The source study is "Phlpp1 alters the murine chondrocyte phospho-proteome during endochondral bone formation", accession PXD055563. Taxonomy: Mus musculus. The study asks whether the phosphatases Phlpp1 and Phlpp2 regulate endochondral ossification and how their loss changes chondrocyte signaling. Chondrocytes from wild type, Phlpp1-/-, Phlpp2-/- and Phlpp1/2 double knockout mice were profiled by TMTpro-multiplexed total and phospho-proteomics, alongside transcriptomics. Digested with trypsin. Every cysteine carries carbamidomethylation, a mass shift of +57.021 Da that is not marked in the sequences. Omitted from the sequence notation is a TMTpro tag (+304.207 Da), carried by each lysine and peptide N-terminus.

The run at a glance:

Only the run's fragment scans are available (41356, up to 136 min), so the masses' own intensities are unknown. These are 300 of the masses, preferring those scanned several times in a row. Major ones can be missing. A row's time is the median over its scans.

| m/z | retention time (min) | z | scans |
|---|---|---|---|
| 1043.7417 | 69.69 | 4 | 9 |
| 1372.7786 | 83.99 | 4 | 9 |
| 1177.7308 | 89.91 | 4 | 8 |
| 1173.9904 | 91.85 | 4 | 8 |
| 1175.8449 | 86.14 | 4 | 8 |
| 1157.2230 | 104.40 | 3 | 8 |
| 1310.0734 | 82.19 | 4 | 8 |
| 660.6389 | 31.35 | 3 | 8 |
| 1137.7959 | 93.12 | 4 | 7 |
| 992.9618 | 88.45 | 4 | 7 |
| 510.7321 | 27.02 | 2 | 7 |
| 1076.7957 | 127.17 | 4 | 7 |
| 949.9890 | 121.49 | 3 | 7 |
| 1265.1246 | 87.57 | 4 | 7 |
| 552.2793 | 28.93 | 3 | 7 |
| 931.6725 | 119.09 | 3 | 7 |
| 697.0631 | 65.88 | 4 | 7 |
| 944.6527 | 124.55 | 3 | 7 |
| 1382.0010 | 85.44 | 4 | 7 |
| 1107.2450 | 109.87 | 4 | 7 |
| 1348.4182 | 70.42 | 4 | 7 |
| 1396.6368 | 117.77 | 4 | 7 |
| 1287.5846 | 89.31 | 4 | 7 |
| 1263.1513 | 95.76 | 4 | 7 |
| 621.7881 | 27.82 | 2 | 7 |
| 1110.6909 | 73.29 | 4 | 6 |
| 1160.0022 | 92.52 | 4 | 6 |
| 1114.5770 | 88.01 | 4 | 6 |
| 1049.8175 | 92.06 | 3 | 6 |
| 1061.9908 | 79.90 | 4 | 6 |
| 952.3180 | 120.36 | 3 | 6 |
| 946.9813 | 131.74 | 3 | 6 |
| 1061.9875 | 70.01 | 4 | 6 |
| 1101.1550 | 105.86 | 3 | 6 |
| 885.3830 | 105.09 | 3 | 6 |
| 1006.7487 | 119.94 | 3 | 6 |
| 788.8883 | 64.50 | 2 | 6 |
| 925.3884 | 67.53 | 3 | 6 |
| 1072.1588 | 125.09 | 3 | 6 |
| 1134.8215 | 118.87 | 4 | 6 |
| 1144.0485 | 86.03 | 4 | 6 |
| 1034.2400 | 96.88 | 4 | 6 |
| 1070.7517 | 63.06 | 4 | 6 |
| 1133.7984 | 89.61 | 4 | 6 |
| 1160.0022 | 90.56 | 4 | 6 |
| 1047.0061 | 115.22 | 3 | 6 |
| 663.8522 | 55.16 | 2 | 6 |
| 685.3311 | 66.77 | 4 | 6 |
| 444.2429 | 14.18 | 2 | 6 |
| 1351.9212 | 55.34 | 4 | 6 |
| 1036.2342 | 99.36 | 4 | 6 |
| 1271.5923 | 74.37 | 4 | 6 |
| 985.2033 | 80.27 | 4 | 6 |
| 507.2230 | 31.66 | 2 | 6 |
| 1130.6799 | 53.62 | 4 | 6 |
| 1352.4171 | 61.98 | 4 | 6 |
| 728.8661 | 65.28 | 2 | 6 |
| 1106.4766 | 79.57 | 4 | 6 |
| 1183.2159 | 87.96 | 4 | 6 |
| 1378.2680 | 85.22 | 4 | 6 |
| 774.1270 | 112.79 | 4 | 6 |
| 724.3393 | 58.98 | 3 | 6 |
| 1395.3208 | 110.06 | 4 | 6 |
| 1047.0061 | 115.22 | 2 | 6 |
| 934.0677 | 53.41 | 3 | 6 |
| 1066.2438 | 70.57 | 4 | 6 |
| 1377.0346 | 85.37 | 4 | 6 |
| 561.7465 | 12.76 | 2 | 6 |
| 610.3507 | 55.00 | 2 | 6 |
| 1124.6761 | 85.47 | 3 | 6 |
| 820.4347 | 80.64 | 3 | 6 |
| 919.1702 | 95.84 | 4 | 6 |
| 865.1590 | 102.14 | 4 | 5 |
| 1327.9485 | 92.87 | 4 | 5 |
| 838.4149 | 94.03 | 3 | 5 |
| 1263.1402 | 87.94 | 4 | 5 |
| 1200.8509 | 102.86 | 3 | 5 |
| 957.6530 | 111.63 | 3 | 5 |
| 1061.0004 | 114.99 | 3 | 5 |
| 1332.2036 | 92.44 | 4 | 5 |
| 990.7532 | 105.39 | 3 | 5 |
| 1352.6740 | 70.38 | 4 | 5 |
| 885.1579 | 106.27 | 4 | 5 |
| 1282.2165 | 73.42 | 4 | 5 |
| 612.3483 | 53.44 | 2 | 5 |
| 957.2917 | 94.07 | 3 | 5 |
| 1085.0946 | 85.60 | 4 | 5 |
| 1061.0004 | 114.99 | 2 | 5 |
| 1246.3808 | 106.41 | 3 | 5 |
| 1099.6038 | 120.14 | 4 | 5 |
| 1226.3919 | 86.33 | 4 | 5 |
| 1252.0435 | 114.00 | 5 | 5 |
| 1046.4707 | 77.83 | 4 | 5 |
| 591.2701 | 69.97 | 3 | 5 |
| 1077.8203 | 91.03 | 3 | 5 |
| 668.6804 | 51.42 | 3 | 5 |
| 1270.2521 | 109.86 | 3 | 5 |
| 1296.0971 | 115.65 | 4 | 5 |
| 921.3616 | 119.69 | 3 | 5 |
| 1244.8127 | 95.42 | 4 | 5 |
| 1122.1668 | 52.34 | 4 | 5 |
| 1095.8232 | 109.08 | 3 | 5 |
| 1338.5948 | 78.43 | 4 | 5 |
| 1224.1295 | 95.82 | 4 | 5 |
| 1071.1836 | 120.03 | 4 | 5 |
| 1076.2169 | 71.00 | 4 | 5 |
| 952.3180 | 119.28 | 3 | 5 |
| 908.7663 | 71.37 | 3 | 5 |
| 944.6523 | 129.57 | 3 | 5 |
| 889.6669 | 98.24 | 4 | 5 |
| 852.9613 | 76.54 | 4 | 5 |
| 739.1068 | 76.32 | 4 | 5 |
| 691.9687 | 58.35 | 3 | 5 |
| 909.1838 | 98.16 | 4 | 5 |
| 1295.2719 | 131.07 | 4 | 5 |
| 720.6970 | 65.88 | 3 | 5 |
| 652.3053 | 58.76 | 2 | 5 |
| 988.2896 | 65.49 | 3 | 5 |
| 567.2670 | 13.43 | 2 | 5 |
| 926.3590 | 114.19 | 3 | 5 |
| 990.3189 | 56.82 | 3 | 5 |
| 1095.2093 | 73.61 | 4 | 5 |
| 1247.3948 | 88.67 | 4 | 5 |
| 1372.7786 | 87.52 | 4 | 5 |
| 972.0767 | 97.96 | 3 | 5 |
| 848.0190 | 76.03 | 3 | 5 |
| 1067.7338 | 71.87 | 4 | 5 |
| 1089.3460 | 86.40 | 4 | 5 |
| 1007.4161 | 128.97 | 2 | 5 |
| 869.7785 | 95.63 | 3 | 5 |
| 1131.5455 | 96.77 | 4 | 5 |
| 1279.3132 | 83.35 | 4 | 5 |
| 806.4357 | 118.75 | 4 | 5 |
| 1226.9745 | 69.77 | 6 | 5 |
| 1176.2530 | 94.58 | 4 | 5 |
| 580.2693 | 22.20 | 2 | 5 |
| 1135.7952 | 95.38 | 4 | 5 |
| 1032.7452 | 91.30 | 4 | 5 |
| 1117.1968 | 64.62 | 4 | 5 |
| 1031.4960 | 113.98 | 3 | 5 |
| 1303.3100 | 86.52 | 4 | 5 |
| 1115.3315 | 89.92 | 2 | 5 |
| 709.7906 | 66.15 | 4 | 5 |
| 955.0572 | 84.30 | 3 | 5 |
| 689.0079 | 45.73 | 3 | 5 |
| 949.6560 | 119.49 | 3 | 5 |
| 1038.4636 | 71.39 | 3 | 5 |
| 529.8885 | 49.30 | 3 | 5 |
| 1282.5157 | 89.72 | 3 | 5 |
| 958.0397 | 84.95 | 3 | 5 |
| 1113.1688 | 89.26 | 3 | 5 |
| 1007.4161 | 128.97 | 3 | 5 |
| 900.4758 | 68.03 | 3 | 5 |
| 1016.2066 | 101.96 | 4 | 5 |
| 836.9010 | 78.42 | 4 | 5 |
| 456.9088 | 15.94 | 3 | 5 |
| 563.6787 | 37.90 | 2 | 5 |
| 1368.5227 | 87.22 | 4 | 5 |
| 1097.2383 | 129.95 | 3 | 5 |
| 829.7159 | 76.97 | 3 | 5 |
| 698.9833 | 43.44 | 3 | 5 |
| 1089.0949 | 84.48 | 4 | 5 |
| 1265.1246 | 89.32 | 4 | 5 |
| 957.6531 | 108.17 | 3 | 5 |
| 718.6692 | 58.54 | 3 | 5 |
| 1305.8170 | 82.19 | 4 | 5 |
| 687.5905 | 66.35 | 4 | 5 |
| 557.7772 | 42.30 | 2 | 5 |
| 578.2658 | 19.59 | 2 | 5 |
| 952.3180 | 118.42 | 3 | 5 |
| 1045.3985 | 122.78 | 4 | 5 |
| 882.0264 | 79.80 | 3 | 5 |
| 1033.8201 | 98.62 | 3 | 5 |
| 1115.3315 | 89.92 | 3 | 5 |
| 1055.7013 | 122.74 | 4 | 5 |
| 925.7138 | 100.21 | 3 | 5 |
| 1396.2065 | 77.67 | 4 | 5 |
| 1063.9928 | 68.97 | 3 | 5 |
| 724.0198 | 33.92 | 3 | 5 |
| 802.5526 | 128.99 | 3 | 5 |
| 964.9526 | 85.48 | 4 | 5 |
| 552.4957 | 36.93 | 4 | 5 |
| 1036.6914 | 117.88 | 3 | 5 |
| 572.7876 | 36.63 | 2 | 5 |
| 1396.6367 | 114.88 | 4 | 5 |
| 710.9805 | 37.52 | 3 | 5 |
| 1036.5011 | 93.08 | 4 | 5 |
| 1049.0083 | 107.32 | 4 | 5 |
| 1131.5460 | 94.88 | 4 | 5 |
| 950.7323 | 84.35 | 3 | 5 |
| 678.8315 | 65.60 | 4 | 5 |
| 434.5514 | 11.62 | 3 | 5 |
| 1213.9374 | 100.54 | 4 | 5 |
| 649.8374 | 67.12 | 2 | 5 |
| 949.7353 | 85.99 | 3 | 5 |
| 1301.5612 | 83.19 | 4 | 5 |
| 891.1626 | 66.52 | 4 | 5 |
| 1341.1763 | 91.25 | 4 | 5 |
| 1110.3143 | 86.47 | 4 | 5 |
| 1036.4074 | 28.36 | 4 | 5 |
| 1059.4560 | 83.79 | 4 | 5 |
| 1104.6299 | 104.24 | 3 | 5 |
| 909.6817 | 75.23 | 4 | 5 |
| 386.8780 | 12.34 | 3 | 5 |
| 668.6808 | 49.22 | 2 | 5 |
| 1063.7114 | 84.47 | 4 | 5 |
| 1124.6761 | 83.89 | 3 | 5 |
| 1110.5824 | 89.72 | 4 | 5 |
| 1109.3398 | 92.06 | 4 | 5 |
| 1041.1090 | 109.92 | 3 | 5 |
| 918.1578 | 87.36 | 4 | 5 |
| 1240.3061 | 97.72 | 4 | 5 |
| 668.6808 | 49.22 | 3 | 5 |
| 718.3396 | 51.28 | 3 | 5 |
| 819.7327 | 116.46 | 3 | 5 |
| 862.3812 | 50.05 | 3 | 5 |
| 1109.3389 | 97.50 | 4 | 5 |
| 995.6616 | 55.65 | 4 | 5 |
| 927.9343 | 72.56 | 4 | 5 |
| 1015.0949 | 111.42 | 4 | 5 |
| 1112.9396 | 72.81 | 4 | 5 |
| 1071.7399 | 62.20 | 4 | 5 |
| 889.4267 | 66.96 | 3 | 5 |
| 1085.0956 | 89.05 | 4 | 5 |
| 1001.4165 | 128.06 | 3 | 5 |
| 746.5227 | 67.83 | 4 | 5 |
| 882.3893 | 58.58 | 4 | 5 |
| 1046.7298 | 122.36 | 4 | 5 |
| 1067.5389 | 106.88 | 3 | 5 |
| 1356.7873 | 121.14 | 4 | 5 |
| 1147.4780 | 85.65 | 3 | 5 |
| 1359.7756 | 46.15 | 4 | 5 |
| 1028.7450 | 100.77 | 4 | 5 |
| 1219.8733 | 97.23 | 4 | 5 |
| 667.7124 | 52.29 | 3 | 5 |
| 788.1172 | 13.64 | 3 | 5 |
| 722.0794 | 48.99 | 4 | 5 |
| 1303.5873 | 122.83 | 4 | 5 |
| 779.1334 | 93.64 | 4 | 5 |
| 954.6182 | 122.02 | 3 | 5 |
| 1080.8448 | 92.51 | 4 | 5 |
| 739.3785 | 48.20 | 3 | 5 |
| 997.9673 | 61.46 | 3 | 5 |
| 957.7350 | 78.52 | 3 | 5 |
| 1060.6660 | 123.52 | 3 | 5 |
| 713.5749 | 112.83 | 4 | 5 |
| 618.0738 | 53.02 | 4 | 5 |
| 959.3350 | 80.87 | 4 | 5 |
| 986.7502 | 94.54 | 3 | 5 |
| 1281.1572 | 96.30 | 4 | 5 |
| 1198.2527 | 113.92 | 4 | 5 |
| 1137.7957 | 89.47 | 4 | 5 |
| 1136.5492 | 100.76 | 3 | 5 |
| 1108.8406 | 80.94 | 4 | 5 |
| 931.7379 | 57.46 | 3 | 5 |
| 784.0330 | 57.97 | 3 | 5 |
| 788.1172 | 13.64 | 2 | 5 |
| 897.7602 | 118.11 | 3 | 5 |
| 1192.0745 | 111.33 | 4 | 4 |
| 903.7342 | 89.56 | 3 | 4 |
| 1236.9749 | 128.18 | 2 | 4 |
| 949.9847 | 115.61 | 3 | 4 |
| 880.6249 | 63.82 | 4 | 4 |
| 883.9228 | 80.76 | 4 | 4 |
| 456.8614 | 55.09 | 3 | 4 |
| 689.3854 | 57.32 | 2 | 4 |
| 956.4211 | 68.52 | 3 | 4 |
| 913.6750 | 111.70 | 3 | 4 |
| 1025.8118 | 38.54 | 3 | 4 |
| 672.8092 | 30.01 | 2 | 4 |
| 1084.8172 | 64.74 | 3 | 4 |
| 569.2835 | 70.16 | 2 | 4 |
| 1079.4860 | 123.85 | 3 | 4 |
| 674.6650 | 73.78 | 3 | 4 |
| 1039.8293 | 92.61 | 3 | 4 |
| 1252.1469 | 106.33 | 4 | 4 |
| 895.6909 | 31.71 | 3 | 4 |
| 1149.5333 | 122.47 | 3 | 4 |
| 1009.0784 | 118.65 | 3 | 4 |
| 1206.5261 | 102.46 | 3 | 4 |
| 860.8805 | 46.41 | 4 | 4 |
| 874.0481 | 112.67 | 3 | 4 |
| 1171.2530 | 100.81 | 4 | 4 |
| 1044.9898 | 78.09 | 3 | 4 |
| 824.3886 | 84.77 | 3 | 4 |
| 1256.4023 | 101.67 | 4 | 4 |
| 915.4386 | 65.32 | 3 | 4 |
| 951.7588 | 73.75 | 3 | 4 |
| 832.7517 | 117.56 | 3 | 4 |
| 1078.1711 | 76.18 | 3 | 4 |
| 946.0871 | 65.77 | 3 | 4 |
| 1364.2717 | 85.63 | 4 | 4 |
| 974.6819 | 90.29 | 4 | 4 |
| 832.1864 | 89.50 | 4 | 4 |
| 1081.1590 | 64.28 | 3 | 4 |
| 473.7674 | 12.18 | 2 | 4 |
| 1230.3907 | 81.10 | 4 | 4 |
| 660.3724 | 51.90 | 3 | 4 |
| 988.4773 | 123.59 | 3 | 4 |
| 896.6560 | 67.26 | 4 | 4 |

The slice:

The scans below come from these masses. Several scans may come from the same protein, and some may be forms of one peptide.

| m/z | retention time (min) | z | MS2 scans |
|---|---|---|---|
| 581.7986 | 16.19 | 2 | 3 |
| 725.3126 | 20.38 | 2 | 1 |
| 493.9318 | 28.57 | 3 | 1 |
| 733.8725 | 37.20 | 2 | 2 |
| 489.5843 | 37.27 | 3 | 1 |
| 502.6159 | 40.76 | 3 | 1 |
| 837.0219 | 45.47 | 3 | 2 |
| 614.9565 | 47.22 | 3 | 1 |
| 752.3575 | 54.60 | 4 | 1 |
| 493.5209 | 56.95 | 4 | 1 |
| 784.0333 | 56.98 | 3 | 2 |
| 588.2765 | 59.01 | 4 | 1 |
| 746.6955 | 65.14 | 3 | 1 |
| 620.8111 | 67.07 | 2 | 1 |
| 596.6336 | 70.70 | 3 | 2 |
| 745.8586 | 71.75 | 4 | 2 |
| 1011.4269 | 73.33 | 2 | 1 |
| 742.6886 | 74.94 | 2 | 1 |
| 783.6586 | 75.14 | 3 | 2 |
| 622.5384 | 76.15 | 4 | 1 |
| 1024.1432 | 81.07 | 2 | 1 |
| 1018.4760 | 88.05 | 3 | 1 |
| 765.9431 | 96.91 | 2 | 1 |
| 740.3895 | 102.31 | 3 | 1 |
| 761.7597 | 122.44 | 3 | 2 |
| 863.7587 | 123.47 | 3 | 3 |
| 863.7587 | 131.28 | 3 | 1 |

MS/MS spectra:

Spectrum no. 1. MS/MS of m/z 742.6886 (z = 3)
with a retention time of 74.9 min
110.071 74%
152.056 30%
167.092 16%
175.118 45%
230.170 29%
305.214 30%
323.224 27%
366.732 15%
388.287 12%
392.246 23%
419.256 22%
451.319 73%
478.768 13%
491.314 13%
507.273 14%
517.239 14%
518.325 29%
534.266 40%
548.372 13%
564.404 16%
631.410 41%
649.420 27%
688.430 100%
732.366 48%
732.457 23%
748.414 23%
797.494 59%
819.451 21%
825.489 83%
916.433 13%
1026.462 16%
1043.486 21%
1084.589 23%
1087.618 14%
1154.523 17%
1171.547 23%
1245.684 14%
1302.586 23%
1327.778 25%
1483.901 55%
Candidate sequences: {"NVLGHMQQGGS(ph)PTPFDR at M+1": "very high"}
Protein: ATP-dependent 6-phosphofructokinase, muscle type (Pfkm, P47857)
Matched peaks: {"110.071": "H immonium", "175.118": "y1", "305.214": "cleaved tag", "419.256": "b1", "478.768": "b6(2+)", "517.239": "y4-NH3", "518.325": "b2", "534.266": "y4", "631.410": "b3", "688.430": "b4", "732.366": "y6", "797.494": "a5", "825.489": "b5", "1043.486": "y10-H3PO4", "1084.589": "b7", "1171.547": "y11-H3PO4", "1302.586": "y12-H3PO4"}

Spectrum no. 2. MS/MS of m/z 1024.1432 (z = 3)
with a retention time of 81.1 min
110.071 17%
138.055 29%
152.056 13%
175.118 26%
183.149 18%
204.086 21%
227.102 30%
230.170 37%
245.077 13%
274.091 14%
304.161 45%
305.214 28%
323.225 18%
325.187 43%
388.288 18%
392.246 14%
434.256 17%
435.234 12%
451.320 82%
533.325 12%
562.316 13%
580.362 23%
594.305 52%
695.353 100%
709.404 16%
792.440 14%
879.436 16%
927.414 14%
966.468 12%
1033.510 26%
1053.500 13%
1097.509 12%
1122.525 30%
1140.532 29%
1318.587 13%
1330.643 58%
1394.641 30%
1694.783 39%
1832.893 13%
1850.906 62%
Candidate sequences: {"SSDTPSSSSPLNLPEAGS(ph)DM(ox)EEK at M+1": "very high"}
Protein: Capping protein-inhibiting regulator of actin dynamics (Cracd, Q5PR69)
Matched peaks: {"305.214": "cleaved tag", "325.187": "int(PLN)", "392.246": "b1", "451.320": "y1", "580.362": "y2", "594.305": "b3", "695.353": "b4", "709.404": "y3", "792.440": "y4-CH4SO", "879.436": "b6", "966.468": "b7", "1053.500": "b8", "1097.509": "y7-H3PO4", "1122.525": "b9-H2O", "1140.532": "b9", "1394.641": "y10-H3PO4"}

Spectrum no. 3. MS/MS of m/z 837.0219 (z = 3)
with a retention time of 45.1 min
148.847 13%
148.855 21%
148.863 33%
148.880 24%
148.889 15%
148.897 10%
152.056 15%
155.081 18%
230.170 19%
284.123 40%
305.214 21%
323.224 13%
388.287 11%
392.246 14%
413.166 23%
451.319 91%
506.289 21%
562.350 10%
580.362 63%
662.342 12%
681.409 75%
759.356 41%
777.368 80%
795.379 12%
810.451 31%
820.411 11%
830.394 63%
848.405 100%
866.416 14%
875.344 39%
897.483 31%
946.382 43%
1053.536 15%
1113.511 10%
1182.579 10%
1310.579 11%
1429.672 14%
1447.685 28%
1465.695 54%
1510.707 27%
Candidate sequences: {"SNS(ph)SDAPGEESS(ph)SETEK": "very low", "SNS(ph)SDAPGEES(ph)SSETEK": "very low", "SNSS(ph)DAPGEESS(ph)SETEK": "very low", "SNSS(ph)DAPGEES(ph)SSETEK": "very low"}
Protein: Nucleolar RNA helicase 2 (Ddx21, Q9JIK5)
Matched peaks, assuming the first: {"155.081": "int(PG)", "284.123": "int(DAP)", "305.214": "cleaved tag", "392.246": "b1", "413.166": "int(PGEE)", "451.319": "y1", "506.289": "b2", "562.350": "y2-H2O", "580.362": "y2", "662.342": "b4-H3PO4", "681.409": "y3", "777.368": "b5-H3PO4", "810.451": "y4", "848.405": "b6-H3PO4", "875.344": "b5", "897.483": "y5", "946.382": "b6", "1053.536": "y7-H3PO4", "1182.579": "y8-H3PO4", "1465.695": "y11-H3PO4"}

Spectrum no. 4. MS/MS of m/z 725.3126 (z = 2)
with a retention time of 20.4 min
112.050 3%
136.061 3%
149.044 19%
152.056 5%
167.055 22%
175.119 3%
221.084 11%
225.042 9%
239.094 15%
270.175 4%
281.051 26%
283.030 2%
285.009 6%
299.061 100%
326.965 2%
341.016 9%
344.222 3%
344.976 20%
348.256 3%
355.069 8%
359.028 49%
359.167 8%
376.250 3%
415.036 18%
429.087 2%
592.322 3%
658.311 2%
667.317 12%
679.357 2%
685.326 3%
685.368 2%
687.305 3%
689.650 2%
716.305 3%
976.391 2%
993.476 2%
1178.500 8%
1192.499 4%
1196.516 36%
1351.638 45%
Candidate sequences: {"ASESAQDDS(ph)R": "high"}
Protein: Centrosome-associated protein ALMS1 (Alms1, Q8K4E0)
Matched peaks: {"175.119": "y1", "348.256": "a1", "359.167": "y3-H3PO4", "376.250": "b1", "592.322": "b3", "679.357": "b4", "716.305": "precursor-H2O(2+)", "976.391": "y9-H3PO4", "993.476": "b7"}

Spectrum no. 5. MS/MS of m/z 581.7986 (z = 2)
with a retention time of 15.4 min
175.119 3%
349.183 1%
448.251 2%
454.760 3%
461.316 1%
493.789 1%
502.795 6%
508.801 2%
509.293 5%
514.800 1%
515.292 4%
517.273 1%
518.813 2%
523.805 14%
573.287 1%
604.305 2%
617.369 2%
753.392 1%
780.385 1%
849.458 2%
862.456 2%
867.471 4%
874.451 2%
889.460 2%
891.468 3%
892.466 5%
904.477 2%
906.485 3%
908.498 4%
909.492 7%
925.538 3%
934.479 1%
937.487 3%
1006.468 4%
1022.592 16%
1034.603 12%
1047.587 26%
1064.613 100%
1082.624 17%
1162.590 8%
Candidate sequences: {"RSS(ph)VSSR": "moderate", "RS(ph)SVSSR": "very low"}
Protein: Nuclear pore complex protein Nup133 (Nup133, Q8R0G9)
Matched peaks, assuming the first: {"175.119": "y1", "349.183": "y3", "448.251": "y4", "461.316": "b1", "517.273": "y5-H3PO4", "573.287": "precursor-NH3(2+)", "604.305": "y6-H3PO4", "617.369": "b3-H3PO4", "1162.590": "precursor"}

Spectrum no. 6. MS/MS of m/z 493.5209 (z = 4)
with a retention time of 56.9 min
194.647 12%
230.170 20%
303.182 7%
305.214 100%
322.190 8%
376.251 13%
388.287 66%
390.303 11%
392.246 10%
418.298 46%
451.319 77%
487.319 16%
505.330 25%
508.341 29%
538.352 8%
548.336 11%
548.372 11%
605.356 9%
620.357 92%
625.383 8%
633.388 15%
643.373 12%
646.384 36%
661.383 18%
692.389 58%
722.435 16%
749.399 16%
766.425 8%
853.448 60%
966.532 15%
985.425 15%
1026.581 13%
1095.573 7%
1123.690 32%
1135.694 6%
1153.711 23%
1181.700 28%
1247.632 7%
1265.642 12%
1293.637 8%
Candidate sequences: {"LSDEKDS(ph)GK": "very high"}
Protein: Eukaryotic translation initiation factor 5B (Eif5b, Q05D44)
Matched peaks: {"305.214": "cleaved tag", "390.303": "a1", "418.298": "b1", "451.319": "y1", "487.319": "b2-H2O", "505.330": "b2", "508.341": "y2", "548.336": "int(KD)", "620.357": "b3", "692.389": "y4-H3PO4", "749.399": "b4", "1153.711": "a5", "1181.700": "b5"}

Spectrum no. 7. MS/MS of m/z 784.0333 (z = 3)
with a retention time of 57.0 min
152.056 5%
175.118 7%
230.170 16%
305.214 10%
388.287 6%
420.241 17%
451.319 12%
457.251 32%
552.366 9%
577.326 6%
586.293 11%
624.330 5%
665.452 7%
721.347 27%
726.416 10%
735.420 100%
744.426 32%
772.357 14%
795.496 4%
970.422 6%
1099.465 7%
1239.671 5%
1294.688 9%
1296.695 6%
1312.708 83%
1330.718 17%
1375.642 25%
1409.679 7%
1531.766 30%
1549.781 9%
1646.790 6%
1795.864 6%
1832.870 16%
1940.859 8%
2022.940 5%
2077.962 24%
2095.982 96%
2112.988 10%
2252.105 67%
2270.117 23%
Candidate sequences: {"DWDKES(ph)EGEEPAGGR": "very high"}
Protein: RRP15-like protein (Rrp15, Q9CYX7)
Matched peaks: {"175.118": "y1", "305.214": "cleaved tag", "420.241": "b1", "457.251": "y5", "577.326": "b4(2+)", "586.293": "y6", "721.347": "b3", "772.357": "y8", "970.422": "y10-H3PO4", "1099.465": "y11-H3PO4", "1531.766": "y12-H3PO4", "1646.790": "y13-H3PO4", "1795.864": "b10-H3PO4", "1832.870": "y14-H3PO4"}

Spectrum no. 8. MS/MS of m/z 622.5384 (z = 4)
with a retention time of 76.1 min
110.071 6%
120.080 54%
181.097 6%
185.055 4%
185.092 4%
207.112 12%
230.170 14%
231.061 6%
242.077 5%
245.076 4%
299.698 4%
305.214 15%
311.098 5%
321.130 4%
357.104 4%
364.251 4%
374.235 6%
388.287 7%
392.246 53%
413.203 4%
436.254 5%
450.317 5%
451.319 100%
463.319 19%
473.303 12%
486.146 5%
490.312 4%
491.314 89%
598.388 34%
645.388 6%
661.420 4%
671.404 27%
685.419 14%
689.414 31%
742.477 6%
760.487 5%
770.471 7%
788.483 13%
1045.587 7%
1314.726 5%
Candidate sequences: {"SVPTVDS(ph)GNEDDDSSFK": "low", "SVPTVDSGNEDDDS(ph)SFK": "very low"}
Protein: Eukaryotic translation initiation factor 5B (Eif5b, Q05D44)
Matched peaks, assuming the first: {"120.080": "F immonium", "231.061": "int(DD)", "245.076": "int(ED)", "299.698": "y2(2+)", "305.214": "cleaved tag", "364.251": "a1", "392.246": "b1", "413.203": "int(PTVD)", "451.319": "y1", "463.319": "a2", "473.303": "b2-H2O", "491.314": "b2", "598.388": "y2", "661.420": "a4", "671.404": "b4-H2O", "685.419": "y3", "689.414": "b4", "760.487": "a5", "770.471": "b5-H2O", "788.483": "b5"}

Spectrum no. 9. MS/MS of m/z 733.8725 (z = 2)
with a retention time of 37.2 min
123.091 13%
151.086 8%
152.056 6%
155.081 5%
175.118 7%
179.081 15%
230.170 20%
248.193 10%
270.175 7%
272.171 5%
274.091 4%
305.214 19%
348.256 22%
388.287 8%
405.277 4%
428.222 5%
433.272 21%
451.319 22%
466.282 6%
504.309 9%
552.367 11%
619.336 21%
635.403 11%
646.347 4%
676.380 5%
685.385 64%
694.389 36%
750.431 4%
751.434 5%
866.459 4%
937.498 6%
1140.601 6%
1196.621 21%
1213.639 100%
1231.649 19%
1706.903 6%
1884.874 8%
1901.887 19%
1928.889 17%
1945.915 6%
Candidate sequences: {"QADS(ph)ETK": "very high"}
Protein: Nucleolar RNA helicase 2 (Ddx21, Q9JIK5)
Matched peaks: {"305.214": "cleaved tag", "405.277": "a1", "433.272": "b1", "451.319": "y1", "504.309": "b2", "552.367": "y2", "619.336": "b3", "750.431": "y4-H3PO4"}

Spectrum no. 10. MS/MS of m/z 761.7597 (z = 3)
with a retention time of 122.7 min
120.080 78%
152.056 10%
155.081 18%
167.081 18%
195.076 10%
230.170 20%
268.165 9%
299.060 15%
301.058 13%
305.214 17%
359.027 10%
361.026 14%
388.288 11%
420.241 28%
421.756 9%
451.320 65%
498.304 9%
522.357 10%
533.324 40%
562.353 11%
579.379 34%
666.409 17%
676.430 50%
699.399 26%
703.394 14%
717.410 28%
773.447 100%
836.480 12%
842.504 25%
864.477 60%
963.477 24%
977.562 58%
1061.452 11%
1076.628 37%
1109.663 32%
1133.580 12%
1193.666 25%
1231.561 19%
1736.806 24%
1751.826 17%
Candidate sequences: {"DLPSFLVPGLPS(ph)PQK": "very high"}
Protein: Capping protein-inhibiting regulator of actin dynamics (Cracd, Q5PR69)
Matched peaks: {"120.080": "F immonium", "155.081": "int(PG)", "268.165": "int(PGL)", "305.214": "cleaved tag", "420.241": "b1", "421.756": "y5-H3PO4(2+)", "451.320": "y1", "533.324": "b2", "562.353": "y2-NH3", "579.379": "y2", "676.430": "y3", "699.399": "b4-H2O", "717.410": "b4", "836.480": "a5", "842.504": "y5-H3PO4", "864.477": "b5", "977.562": "b6", "1076.628": "b7", "1109.663": "y8-H3PO4"}

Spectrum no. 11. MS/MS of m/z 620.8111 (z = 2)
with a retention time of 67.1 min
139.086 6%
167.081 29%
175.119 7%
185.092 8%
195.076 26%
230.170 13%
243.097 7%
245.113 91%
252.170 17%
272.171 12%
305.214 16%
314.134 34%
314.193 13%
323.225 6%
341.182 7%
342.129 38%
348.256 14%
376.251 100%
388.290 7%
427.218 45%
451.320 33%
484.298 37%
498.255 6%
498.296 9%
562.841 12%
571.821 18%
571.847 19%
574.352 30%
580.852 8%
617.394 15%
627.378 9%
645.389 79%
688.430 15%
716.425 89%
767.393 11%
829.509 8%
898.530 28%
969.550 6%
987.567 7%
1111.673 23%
Candidate sequences: {"APTAALS(ph)PE": "very high"}
Protein: Scaffold attachment factor B1 (Safb, D3YXK2) (or a close relative)
Matched peaks: {"245.113": "y2", "305.214": "cleaved tag", "314.134": "y3-H3PO4", "341.182": "int(PTAA)", "348.256": "a1", "376.251": "b1", "427.218": "y4-H3PO4", "498.255": "y5-H3PO4", "571.821": "precursor-H3PO4(2+)", "574.352": "b3", "617.394": "a4", "627.378": "b4-H2O", "645.389": "b4", "688.430": "a5", "716.425": "b5", "767.393": "y8-H3PO4", "829.509": "b6", "898.530": "b7-H3PO4"}

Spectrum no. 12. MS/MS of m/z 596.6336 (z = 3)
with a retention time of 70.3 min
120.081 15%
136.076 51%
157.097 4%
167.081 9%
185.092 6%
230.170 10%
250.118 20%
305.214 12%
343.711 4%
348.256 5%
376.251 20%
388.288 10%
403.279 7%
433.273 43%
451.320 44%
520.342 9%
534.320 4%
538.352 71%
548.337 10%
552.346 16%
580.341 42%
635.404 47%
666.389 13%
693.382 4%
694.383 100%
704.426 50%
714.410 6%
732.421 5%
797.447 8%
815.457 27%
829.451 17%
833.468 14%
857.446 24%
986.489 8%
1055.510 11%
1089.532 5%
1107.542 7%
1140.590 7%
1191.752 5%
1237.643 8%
Candidate sequences: {"AGFNYES(ph)PSK": "very high"}
Protein: Zinc finger transcription factor Trps1 (Trps1, Q925H1)
Matched peaks: {"120.081": "F immonium", "136.076": "Y immonium", "157.097": "int(PS-CO)", "167.081": "int(PS-H2O)", "185.092": "int(PS)", "305.214": "cleaved tag", "348.256": "a1", "376.251": "b1", "433.273": "b2", "451.320": "y1", "520.342": "y2-H2O", "538.352": "y2", "552.346": "a3", "580.341": "b3", "635.404": "y3", "666.389": "a4", "694.383": "b4", "704.426": "y4-H3PO4", "829.451": "a5", "833.468": "y5-H3PO4", "857.446": "b5", "986.489": "b6", "1055.510": "b7-H3PO4"}

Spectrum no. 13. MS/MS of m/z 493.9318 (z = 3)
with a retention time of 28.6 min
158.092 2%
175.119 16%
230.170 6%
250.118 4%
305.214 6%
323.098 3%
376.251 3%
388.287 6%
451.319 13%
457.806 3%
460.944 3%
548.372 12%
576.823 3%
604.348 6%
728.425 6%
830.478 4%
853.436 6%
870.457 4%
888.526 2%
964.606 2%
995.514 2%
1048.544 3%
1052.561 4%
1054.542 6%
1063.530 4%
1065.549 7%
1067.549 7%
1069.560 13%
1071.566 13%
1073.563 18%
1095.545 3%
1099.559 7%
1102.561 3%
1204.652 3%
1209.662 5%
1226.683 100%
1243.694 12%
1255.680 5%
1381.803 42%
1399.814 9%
Candidate sequences: {"ASKS(ph)QDR": "low", "AS(ph)KSQDR": "very low"}
Protein: Scaffold attachment factor B1 (Safb, D3YXK2) (or a close relative)
Matched peaks, assuming the first: {"158.092": "y1-NH3", "175.119": "y1", "305.214": "cleaved tag", "376.251": "b1", "604.348": "b6-H3PO4(2+)", "964.606": "b4-H3PO4"}

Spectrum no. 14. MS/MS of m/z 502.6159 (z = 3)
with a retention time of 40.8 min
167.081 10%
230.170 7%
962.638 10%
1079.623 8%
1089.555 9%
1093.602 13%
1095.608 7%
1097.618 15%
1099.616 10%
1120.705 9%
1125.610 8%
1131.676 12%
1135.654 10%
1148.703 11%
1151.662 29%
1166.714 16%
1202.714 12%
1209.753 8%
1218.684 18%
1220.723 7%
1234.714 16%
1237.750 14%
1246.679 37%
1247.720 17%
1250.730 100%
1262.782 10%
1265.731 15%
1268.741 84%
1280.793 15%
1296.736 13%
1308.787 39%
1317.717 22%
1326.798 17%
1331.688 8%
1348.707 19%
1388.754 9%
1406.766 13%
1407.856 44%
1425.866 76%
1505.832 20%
Candidate sequences: {"KRS(ph)GEAAV": "high"}
Protein: ATP-dependent 6-phosphofructokinase, muscle type (Pfkm, P47857)
Matched peaks: {"962.638": "b3-H3PO4", "1099.616": "b4-H2O", "1148.703": "b5-H3PO4", "1218.684": "a5", "1246.679": "b5", "1317.717": "b6", "1388.754": "b7", "1505.832": "precursor"}

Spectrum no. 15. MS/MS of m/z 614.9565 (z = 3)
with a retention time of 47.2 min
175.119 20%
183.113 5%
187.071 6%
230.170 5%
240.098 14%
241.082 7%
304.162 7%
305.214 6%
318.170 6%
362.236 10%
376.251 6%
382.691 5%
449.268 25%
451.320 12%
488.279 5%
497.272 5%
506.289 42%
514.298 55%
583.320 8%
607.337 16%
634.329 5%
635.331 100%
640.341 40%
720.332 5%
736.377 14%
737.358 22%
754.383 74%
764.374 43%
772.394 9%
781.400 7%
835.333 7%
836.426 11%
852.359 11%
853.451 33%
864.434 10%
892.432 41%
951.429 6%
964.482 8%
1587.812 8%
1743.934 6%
Candidate sequences: {"GSGEEQVNGS(ph)PLER": "very high"}
Protein: Zinc finger transcription factor Trps1 (Trps1, Q925H1)
Matched peaks: {"175.119": "y1", "187.071": "int(GE)", "304.162": "y2", "305.214": "cleaved tag", "362.236": "b1", "449.268": "b2", "488.279": "b3-H2O", "497.272": "y4-NH3", "506.289": "b3", "514.298": "y4", "583.320": "y5-H3PO4", "607.337": "a4", "635.331": "b4", "640.341": "y6-H3PO4", "736.377": "a5", "754.383": "y7-H3PO4", "764.374": "b5", "835.333": "y7-NH3", "852.359": "y7", "853.451": "y8-H3PO4", "864.434": "a6", "892.432": "b6", "951.429": "y8"}

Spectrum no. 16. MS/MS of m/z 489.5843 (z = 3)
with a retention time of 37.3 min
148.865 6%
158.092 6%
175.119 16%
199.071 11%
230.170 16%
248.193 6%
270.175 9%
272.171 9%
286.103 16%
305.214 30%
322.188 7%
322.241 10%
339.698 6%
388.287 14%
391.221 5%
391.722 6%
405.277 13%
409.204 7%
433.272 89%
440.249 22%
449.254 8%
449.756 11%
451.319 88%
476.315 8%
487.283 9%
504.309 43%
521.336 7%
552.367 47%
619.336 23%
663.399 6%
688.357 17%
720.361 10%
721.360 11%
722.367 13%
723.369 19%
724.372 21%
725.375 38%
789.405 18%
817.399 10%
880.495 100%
The same neutral mass as scan 9, in a different charge state and at about the same time. Shared peaks include scan 9's b1, b2, b3, y1 and y2.
Candidate sequences: {"QADS(ph)ETK": "very high"}
Protein: Nucleolar RNA helicase 2 (Ddx21, Q9JIK5)
Matched peaks: {"305.214": "cleaved tag", "405.277": "a1", "433.272": "b1", "451.319": "y1", "476.315": "a2", "487.283": "b2-NH3", "504.309": "b2", "552.367": "y2", "619.336": "b3", "663.399": "y3-H2O", "688.357": "b4-H3PO4", "817.399": "b5-H3PO4"}

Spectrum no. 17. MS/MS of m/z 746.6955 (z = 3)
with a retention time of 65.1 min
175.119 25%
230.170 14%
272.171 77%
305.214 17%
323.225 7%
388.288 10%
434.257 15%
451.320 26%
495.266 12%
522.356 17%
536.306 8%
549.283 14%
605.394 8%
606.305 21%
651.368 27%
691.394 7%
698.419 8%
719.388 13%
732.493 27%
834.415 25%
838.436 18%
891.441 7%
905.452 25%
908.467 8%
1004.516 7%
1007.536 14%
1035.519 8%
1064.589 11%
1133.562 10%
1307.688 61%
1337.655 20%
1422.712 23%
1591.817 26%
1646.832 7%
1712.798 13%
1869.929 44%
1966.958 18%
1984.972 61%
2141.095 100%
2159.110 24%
Candidate sequences: {"EDGIDAVEVAADRPGS(ph)PR": "very high"}
Protein: Splicing regulator SDE2 (Sde2, Q8K1J5)
Matched peaks: {"175.119": "y1", "272.171": "y2", "305.214": "cleaved tag", "434.257": "b1", "495.266": "y5-H3PO4", "549.283": "b2", "606.305": "b3", "651.368": "y6-H3PO4", "691.394": "a4", "719.388": "b4", "834.415": "b5", "905.452": "b6", "908.467": "y9-H3PO4", "1004.516": "b7", "1007.536": "y10-H3PO4", "1133.562": "b8", "1591.817": "y16-H3PO4"}

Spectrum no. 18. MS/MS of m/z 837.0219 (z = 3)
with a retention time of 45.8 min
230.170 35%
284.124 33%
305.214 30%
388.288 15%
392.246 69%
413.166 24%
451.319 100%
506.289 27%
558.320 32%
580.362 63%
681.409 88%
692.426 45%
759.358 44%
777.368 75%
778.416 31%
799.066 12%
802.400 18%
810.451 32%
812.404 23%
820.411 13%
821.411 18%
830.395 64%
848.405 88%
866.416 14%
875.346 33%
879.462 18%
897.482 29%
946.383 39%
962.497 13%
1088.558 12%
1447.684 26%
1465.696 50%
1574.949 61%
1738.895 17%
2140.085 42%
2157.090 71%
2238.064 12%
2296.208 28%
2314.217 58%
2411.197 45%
Candidate sequences: {"SNS(ph)SDAPGEES(ph)SSETEK": "very low", "SNS(ph)SDAPGEESS(ph)SETEK": "very low", "SNSS(ph)DAPGEES(ph)SSETEK": "very low", "SNSS(ph)DAPGEESS(ph)SETEK": "very low"}
Protein: Nucleolar RNA helicase 2 (Ddx21, Q9JIK5)
Matched peaks, assuming the first: {"284.124": "int(DAP)", "305.214": "cleaved tag", "392.246": "b1", "413.166": "int(PGEE)", "451.319": "y1", "506.289": "b2", "580.362": "y2", "681.409": "y3", "777.368": "b5-H3PO4", "810.451": "y4", "848.405": "b6-H3PO4", "875.346": "b5", "897.482": "y5", "946.383": "b6", "1465.696": "y11-H3PO4"}

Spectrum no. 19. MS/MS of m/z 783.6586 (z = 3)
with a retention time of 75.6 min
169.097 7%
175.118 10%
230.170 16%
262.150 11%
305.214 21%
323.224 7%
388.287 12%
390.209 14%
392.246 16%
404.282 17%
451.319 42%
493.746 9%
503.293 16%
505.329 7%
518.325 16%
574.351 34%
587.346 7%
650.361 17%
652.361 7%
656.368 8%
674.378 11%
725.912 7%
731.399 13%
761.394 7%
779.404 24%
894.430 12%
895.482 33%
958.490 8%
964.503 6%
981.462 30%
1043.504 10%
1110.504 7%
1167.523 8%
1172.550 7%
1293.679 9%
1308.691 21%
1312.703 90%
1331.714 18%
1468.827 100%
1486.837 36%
Candidate sequences: {"VNS(ph)SGES(ph)GGESDEFLQSR": "low", "VNSS(ph)GES(ph)GGESDEFLQSR": "very low"}
Protein: Eukaryotic translation initiation factor 5B (Eif5b, Q05D44)
Matched peaks, assuming the first: {"175.118": "y1", "262.150": "y2", "305.214": "cleaved tag", "390.209": "y3", "404.282": "b1", "503.293": "y4", "518.325": "b2", "587.346": "b3-H3PO4", "650.361": "y5", "674.378": "b4-H3PO4", "731.399": "b5-H3PO4", "761.394": "y6-H2O", "779.404": "y6", "894.430": "y7", "981.462": "y8", "1110.504": "y9", "1167.523": "y10"}

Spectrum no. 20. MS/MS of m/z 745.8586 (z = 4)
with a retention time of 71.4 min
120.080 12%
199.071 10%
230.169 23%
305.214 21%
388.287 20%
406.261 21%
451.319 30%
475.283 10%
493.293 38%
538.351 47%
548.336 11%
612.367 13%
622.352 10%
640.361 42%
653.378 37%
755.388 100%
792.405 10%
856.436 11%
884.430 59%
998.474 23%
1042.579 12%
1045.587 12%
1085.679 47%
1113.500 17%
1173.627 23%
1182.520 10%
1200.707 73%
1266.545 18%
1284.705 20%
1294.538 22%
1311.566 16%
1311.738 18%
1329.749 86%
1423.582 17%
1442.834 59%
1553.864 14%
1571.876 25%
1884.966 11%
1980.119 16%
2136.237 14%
Candidate sequences: {"TSFDENDS(ph)EELEDKDSK": "very high"}
Protein: Eukaryotic translation initiation factor 5B (Eif5b, Q05D44)
Matched peaks: {"120.080": "F immonium", "305.214": "cleaved tag", "406.261": "b1", "451.319": "y1", "475.283": "b2-H2O", "493.293": "b2", "538.351": "y2", "548.336": "int(DK)", "612.367": "a3", "622.352": "b3-H2O", "640.361": "b3", "653.378": "y3", "755.388": "b4", "792.405": "int(EDKD)", "856.436": "a5", "884.430": "b5", "998.474": "b6", "1085.679": "y4", "1113.500": "b7", "1182.520": "b8-H3PO4", "1200.707": "y5", "1311.566": "b9-H3PO4", "1311.738": "y6-H2O", "1329.749": "y6", "1442.834": "y7", "1553.864": "y8-H2O", "1571.876": "y8", "1884.966": "y11-H3PO4"}

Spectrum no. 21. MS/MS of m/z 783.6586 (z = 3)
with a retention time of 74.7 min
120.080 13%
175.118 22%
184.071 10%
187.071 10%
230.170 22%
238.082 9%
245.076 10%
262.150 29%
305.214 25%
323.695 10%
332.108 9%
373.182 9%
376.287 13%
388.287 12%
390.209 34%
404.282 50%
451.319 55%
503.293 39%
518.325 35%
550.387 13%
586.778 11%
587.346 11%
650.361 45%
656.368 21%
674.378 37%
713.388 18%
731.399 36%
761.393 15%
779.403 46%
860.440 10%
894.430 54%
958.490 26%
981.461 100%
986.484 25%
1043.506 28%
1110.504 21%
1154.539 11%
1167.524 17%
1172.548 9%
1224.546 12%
Candidate sequences: {"VNS(ph)SGES(ph)GGESDEFLQSR": "low", "VNSS(ph)GES(ph)GGESDEFLQSR": "low"}
Protein: Eukaryotic translation initiation factor 5B (Eif5b, Q05D44)
Matched peaks, assuming the first: {"120.080": "F immonium", "175.118": "y1", "187.071": "int(GE)", "245.076": "int(DE)", "262.150": "y2", "305.214": "cleaved tag", "332.108": "int(ESD)", "373.182": "y3-NH3", "376.287": "a1", "390.209": "y3", "404.282": "b1", "503.293": "y4", "518.325": "b2", "587.346": "b3-H3PO4", "650.361": "y5", "674.378": "b4-H3PO4", "731.399": "b5-H3PO4", "761.393": "y6-H2O", "779.403": "y6", "860.440": "b6-H3PO4", "894.430": "y7", "981.461": "y8", "1110.504": "y9", "1167.524": "y10", "1224.546": "y11"}

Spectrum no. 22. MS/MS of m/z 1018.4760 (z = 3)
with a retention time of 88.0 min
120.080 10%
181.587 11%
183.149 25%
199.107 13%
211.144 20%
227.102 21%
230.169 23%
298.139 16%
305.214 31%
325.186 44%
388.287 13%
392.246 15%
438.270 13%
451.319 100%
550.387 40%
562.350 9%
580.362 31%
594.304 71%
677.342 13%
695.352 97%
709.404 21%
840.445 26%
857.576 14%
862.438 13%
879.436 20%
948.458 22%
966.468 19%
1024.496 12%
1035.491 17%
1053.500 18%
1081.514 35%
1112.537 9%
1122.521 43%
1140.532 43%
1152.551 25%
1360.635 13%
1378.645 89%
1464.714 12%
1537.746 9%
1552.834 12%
Candidate sequences: {"SSDTPSSSSPLNLPEAGS(ph)DMEEK": "very high"}
Protein: Capping protein-inhibiting regulator of actin dynamics (Cracd, Q5PR69)
Matched peaks: {"183.149": "int(PL-CO)", "199.107": "int(TP)", "211.144": "int(PL)", "227.102": "int(PE)", "298.139": "int(PEA)", "305.214": "cleaved tag", "325.186": "int(PLN)", "392.246": "b1", "438.270": "int(PLNL)", "451.319": "y1", "562.350": "y2-H2O", "580.362": "y2", "594.304": "b3", "677.342": "b4-H2O", "695.352": "b4", "709.404": "y3", "840.445": "y4", "879.436": "b6", "948.458": "b7-H2O", "966.468": "b7", "1024.496": "y6-H3PO4", "1035.491": "b8-H2O", "1053.500": "b8", "1081.514": "y7-H3PO4", "1112.537": "a9", "1122.521": "b9-H2O", "1140.532": "b9", "1152.551": "y8-H3PO4", "1378.645": "y10-H3PO4", "1464.714": "b12"}

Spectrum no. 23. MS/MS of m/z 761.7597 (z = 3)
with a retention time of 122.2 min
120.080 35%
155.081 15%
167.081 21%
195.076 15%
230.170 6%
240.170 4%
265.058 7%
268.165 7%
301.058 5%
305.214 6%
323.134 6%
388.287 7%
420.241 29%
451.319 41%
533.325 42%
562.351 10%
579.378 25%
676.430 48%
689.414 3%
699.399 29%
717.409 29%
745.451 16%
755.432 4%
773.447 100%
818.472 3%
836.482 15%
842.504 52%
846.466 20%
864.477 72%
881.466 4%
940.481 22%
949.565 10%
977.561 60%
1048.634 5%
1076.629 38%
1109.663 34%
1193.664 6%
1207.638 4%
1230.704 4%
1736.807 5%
The same precursor as scan 10. Recurring here: scan 10's b2, b4, b5, b6, b7, y1, y2 and y3.
Candidate sequences: {"DLPSFLVPGLPS(ph)PQK": "very high"}
Protein: Capping protein-inhibiting regulator of actin dynamics (Cracd, Q5PR69)
Matched peaks: {"120.080": "F immonium", "155.081": "int(PG)", "265.058": "int(PS(ph))", "268.165": "int(PGL)", "305.214": "cleaved tag", "420.241": "b1", "451.319": "y1", "533.325": "b2", "562.351": "y2-NH3", "579.378": "y2", "676.430": "y3", "689.414": "a4", "699.399": "b4-H2O", "717.409": "b4", "745.451": "y4-H3PO4", "836.482": "a5", "842.504": "y5-H3PO4", "846.466": "b5-H2O", "864.477": "b5", "940.481": "y5", "949.565": "a6", "977.561": "b6", "1048.634": "a7", "1076.629": "b7", "1109.663": "y8-H3PO4", "1207.638": "y8", "1230.704": "b9"}

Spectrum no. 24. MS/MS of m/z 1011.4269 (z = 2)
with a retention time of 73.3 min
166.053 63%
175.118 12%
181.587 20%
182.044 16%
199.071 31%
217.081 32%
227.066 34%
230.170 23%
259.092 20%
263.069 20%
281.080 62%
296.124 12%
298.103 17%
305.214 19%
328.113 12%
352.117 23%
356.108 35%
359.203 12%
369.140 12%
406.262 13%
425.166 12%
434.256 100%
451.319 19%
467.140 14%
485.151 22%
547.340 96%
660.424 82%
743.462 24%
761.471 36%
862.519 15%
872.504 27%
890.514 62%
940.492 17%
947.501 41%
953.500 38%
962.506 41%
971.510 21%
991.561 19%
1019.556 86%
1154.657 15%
Candidate sequences: {"EIITEEPS(ph)EEEADM(ox)": "very high"}
Protein: Nucleolar RNA helicase 2 (Ddx21, Q9JIK5)
Matched peaks: {"166.053": "y1", "217.081": "y2-CH4SO", "259.092": "int(EE)", "263.069": "y2-H2O", "281.080": "y2", "305.214": "cleaved tag", "352.117": "y3", "406.262": "a1", "434.256": "b1", "547.340": "b2", "660.424": "b3", "743.462": "b4-H2O", "761.471": "b4", "862.519": "a5", "872.504": "b5-H2O", "890.514": "b5", "991.561": "a6", "1019.556": "b6"}

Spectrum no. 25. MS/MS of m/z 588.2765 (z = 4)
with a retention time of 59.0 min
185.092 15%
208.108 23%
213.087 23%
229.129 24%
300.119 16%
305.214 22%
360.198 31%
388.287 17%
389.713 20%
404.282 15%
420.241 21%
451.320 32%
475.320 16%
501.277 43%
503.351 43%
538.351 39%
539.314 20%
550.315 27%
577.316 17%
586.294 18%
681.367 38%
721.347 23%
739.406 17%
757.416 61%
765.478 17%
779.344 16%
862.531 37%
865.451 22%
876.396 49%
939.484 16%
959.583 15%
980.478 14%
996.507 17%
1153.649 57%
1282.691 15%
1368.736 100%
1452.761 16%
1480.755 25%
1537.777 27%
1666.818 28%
Same neutral mass as scan 7, in a different charge state, but 2 min later. The peaks in common include that scan's b1, b3 and y6.
Candidate sequences: {"DWDKES(ph)EGEEPAGGR": "very high"}
Protein: RRP15-like protein (Rrp15, Q9CYX7)
Matched peaks: {"229.129": "y5(2+)", "305.214": "cleaved tag", "360.198": "y4", "420.241": "b1", "586.294": "y6", "721.347": "b3", "1153.649": "b4", "1282.691": "b5", "1480.755": "b7-H3PO4", "1537.777": "b8-H3PO4", "1666.818": "b9-H3PO4"}

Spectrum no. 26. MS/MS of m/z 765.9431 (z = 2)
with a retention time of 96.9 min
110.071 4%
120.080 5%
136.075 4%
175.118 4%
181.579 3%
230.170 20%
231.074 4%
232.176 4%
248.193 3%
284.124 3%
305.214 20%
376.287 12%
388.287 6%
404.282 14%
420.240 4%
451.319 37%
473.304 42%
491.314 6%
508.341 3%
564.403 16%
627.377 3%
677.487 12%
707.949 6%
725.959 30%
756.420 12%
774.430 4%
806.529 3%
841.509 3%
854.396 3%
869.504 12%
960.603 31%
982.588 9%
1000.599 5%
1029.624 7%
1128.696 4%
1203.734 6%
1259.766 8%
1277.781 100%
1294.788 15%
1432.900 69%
Candidate sequences: {"VS(ph)PGEILK": "very high"}
Protein: RRP15-like protein (Rrp15, Q9CYX7)
Matched peaks: {"284.124": "int(PGE)", "305.214": "cleaved tag", "376.287": "a1", "404.282": "b1", "451.319": "y1", "473.304": "b2-H3PO4", "564.403": "y2", "627.377": "b4-H3PO4", "677.487": "y3", "756.420": "b5-H3PO4", "806.529": "y4", "854.396": "b5", "869.504": "b6-H3PO4", "960.603": "y6", "982.588": "b7-H3PO4", "1029.624": "y7-H3PO4"}

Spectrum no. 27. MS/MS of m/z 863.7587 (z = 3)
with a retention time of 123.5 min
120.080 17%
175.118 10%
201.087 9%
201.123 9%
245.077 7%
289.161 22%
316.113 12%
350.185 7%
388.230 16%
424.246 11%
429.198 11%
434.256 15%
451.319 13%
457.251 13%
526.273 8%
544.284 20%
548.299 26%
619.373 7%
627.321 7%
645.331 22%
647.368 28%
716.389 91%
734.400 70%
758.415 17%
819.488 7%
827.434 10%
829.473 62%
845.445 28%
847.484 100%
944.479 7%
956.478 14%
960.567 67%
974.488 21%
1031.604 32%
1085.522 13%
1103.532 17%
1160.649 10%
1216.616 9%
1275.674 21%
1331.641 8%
Candidate sequences: {"ENVSLLAEDLEESLTSS(ph)VGGR": "high"}
Protein: Nuclear pore complex protein Nup133 (Nup133, Q8R0G9)
Matched peaks: {"175.118": "y1", "201.087": "int(AE)", "201.123": "int(SL)", "245.077": "int(ED)", "289.161": "y3", "316.113": "int(AED)", "388.230": "y4", "429.198": "int(LAED)", "434.256": "b1", "457.251": "y5-H3PO4", "544.284": "y6-H3PO4", "548.299": "b2", "619.373": "a3", "645.331": "y7-H3PO4", "647.368": "b3", "716.389": "b4-H2O", "734.400": "b4", "758.415": "y8-H3PO4", "819.488": "a5", "829.473": "b5-H2O", "845.445": "y9-H3PO4", "847.484": "b5", "960.567": "b6", "974.488": "y10-H3PO4", "1031.604": "b7", "1103.532": "y11-H3PO4", "1160.649": "b8", "1216.616": "y12-H3PO4", "1275.674": "b9", "1331.641": "y13-H3PO4"}

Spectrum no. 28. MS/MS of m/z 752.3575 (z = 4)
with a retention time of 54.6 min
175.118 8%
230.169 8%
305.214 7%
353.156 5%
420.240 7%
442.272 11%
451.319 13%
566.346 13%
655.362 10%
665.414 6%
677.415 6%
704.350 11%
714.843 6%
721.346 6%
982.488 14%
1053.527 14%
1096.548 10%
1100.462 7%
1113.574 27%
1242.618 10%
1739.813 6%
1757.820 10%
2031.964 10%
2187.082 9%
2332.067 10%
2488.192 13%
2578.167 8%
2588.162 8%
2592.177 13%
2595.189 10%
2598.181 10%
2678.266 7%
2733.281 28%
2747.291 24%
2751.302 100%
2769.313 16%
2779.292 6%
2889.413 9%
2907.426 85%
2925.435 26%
Compared with scan 7, the neutral mass is about 656.32 Da heavier. The peaks in common include that scan's b1, b3 and y1. Moved by the same mass: scan 7's y5 to 1113.574 (y12 here), y6 to 1242.618 (y13 here).
Candidate sequences: {"DWDKES(ph)EGEEPAGGRAEAAASR": "high"}
Protein: RRP15-like protein (Rrp15, Q9CYX7)
Matched peaks: {"175.118": "y1", "305.214": "cleaved tag", "420.240": "b1", "714.843": "y15(2+)", "721.346": "b3", "1096.548": "y12-NH3", "1113.574": "y12", "1242.618": "y13", "2332.067": "b15"}

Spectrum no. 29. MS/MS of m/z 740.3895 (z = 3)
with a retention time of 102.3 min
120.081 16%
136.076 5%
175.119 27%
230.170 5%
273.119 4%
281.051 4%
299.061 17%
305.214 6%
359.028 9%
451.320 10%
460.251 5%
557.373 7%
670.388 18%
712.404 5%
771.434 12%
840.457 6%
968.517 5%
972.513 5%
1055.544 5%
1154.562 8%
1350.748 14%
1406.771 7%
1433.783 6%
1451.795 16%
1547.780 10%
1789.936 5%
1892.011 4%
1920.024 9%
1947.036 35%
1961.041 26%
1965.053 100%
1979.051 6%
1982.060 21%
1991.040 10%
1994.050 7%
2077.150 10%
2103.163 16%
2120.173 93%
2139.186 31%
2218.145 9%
Candidate sequences: {"LRPFTFSQS(ph)TPIGLDR": "high"}
Protein: Spermatogenesis-associated protein 13 (Spata13, Q5DU57)
Matched peaks: {"120.081": "F immonium", "175.119": "y1", "273.119": "y2-NH3", "305.214": "cleaved tag", "460.251": "y4", "557.373": "b2-NH3", "670.388": "y6", "771.434": "y7", "840.457": "y8-H3PO4", "968.517": "y9-H3PO4", "1055.544": "y10-H3PO4", "1350.748": "b9-H3PO4", "1451.795": "b10-H3PO4", "1547.780": "y14-H3PO4", "1947.036": "b15-H3PO4"}

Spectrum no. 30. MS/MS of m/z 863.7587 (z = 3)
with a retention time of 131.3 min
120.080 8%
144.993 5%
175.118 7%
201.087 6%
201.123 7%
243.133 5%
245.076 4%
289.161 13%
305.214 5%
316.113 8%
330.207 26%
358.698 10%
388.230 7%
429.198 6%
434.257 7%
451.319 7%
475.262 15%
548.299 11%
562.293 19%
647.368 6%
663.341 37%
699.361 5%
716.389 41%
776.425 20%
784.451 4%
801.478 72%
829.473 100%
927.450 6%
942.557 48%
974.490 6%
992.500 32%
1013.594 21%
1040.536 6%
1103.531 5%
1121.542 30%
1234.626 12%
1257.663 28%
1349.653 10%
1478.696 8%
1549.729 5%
Same precursor as scan 27, but 8 min later. A modification may sit on another residue here, which would move the fragments between the two sites. Recurring here: that scan's b1, b2, b3, y1, y3 and y4.
Candidate sequences: {"ENVS(ph)LLAEDLEESLTSSVGGR": "very high"}
Protein: Nuclear pore complex protein Nup133 (Nup133, Q8R0G9)
Matched peaks: {"175.118": "y1", "201.087": "int(AE)", "201.123": "int(SL)", "243.133": "int(LE)", "245.076": "int(ED)", "289.161": "y3", "305.214": "cleaved tag", "316.113": "int(AED)", "388.230": "y4", "429.198": "int(LAED)", "434.257": "b1", "475.262": "y5", "548.299": "b2", "562.293": "y6", "647.368": "b3", "663.341": "y7", "716.389": "b4-H3PO4", "776.425": "y8", "829.473": "b5-H3PO4", "927.450": "b5", "942.557": "b6-H3PO4", "974.490": "y10-H2O", "992.500": "y10", "1013.594": "b7-H3PO4", "1040.536": "b6", "1103.531": "y11-H2O", "1121.542": "y11", "1234.626": "y12", "1257.663": "b9-H3PO4", "1349.653": "y13", "1478.696": "y14", "1549.729": "y15"}

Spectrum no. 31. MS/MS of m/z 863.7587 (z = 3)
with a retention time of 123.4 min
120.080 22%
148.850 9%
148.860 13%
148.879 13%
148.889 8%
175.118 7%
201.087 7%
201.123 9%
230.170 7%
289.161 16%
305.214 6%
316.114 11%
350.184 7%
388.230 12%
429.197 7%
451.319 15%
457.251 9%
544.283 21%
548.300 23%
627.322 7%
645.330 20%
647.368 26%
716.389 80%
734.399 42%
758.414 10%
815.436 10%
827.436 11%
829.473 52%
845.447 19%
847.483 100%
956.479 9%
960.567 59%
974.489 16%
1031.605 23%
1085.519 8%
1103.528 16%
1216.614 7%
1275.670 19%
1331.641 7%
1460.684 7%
Same precursor as scan 27 and at about the same time. Recurring here: that scan's b4, b5, b6, b7, b9, y1, y3 and y4.
Candidate sequences: {"ENVSLLAEDLEESLTSS(ph)VGGR": "high", "ENVSLLAEDLEESLTS(ph)SVGGR": "very low"}
Protein: Nuclear pore complex protein Nup133 (Nup133, Q8R0G9)
Matched peaks, assuming the first: {"175.118": "y1", "201.087": "int(AE)", "201.123": "int(SL)", "289.161": "y3", "305.214": "cleaved tag", "316.114": "int(AED)", "388.230": "y4", "429.197": "int(LAED)", "457.251": "y5-H3PO4", "544.283": "y6-H3PO4", "548.300": "b2", "645.330": "y7-H3PO4", "647.368": "b3", "716.389": "b4-H2O", "734.399": "b4", "758.414": "y8-H3PO4", "829.473": "b5-H2O", "845.447": "y9-H3PO4", "847.483": "b5", "960.567": "b6", "974.489": "y10-H3PO4", "1031.605": "b7", "1103.528": "y11-H3PO4", "1216.614": "y12-H3PO4", "1275.670": "b9", "1331.641": "y13-H3PO4", "1460.684": "y14-H3PO4"}

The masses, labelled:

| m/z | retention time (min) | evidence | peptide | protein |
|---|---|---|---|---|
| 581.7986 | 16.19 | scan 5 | RSS(ph)VSSR (site uncertain) | Nup133 |
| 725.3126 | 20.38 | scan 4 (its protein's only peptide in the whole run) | ASESAQDDS(ph)R | Alms1 (rests on one peptide) |
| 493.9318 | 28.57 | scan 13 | ASKS(ph)QDR (site uncertain) | Safb (or a close relative) |
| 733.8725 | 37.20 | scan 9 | QADS(ph)ETK | Ddx21 |
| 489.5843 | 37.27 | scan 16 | QADS(ph)ETK | Ddx21 |
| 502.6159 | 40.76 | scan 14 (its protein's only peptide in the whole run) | KRS(ph)GEAAV | Pfkm (rests on one peptide) |
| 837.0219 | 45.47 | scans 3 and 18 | SNS(ph)SDAPGEES(ph)SSETEK (site uncertain) | Ddx21 |
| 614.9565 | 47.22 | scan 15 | GSGEEQVNGS(ph)PLER | Trps1 |
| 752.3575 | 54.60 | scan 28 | DWDKES(ph)EGEEPAGGRAEAAASR | Rrp15 |
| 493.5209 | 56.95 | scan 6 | LSDEKDS(ph)GK | Eif5b |
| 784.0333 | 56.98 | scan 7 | DWDKES(ph)EGEEPAGGR | Rrp15 |
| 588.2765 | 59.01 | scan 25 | DWDKES(ph)EGEEPAGGR | Rrp15 |
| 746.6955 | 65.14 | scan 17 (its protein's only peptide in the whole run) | EDGIDAVEVAADRPGS(ph)PR | Sde2 (rests on one peptide) |
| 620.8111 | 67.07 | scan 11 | APTAALS(ph)PE | Safb (or a close relative) |
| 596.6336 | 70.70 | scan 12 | AGFNYES(ph)PSK | Trps1 |
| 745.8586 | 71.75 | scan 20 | TSFDENDS(ph)EELEDKDSK | Eif5b |
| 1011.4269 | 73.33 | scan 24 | EIITEEPS(ph)EEEADM(ox) | Ddx21 |
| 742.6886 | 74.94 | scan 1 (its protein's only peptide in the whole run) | NVLGHMQQGGS(ph)PTPFDR at M+1 | Pfkm (rests on one peptide) |
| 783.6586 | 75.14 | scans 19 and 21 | VNS(ph)SGES(ph)GGESDEFLQSR (site uncertain) | Eif5b |
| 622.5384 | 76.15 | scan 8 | SVPTVDS(ph)GNEDDDSSFK (site uncertain) | Eif5b |
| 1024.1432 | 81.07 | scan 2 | SSDTPSSSSPLNLPEAGS(ph)DM(ox)EEK at M+1 | Cracd |
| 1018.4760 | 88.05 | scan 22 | SSDTPSSSSPLNLPEAGS(ph)DMEEK | Cracd |
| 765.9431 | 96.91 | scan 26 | VS(ph)PGEILK | Rrp15 |
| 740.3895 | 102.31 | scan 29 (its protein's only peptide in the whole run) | LRPFTFSQS(ph)TPIGLDR | Spata13 (rests on one peptide) |
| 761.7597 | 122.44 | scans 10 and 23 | DLPSFLVPGLPS(ph)PQK | Cracd |
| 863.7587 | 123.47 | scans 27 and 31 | ENVSLLAEDLEESLTSS(ph)VGGR | Nup133 |
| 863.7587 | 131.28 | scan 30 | ENVS(ph)LLAEDLEESLTSSVGGR | Nup133 |

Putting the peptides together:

- Scans 1 and 14: 2 peptides of ATP-dependent 6-phosphofructokinase, muscle type (Pfkm, P47857). These scans cover residues 657-673 and 773-780 of its 780 residues.
- Scans 2, 10, 22 and 23: 2 peptides of Capping protein-inhibiting regulator of actin dynamics (Cracd, Q5PR69). These scans cover residues 96-118 and 856-870 of its 1291 residues.
- Scans 3, 9, 16, 18 and 24: 3 peptides of Nucleolar RNA helicase 2 (Ddx21, Q9JIK5). These scans cover residues 104-124 and 233-249 of its 851 residues.
- Scans 5, 27, 30 and 31: 2 peptides of Nuclear pore complex protein Nup133 (Nup133, Q8R0G9). These scans cover residues 54-60 and 476-496 of its 1155 residues.
- Scans 6, 8, 19, 20 and 21: 4 peptides of Eukaryotic translation initiation factor 5B (Eif5b, Q05D44). These scans cover residues 107-123, 181-198, 209-225 and 565-573 of its 1216 residues.
- Scans 7, 25, 26 and 28: 3 peptides of RRP15-like protein (Rrp15, Q9CYX7). These scans cover residues 10-17 and 260-281 of its 281 residues.
- Scans 11 and 13: 2 peptides of Scaffold attachment factor B1 (Safb, D3YXK2). These scans cover residues 360-368 and 608-614 of its 937 residues. Each could also come from a close relative.
- Scans 12 and 15: 2 peptides of Zinc finger transcription factor Trps1 (Trps1, Q925H1). These scans cover residues 84-93 and 969-982 of its 1281 residues.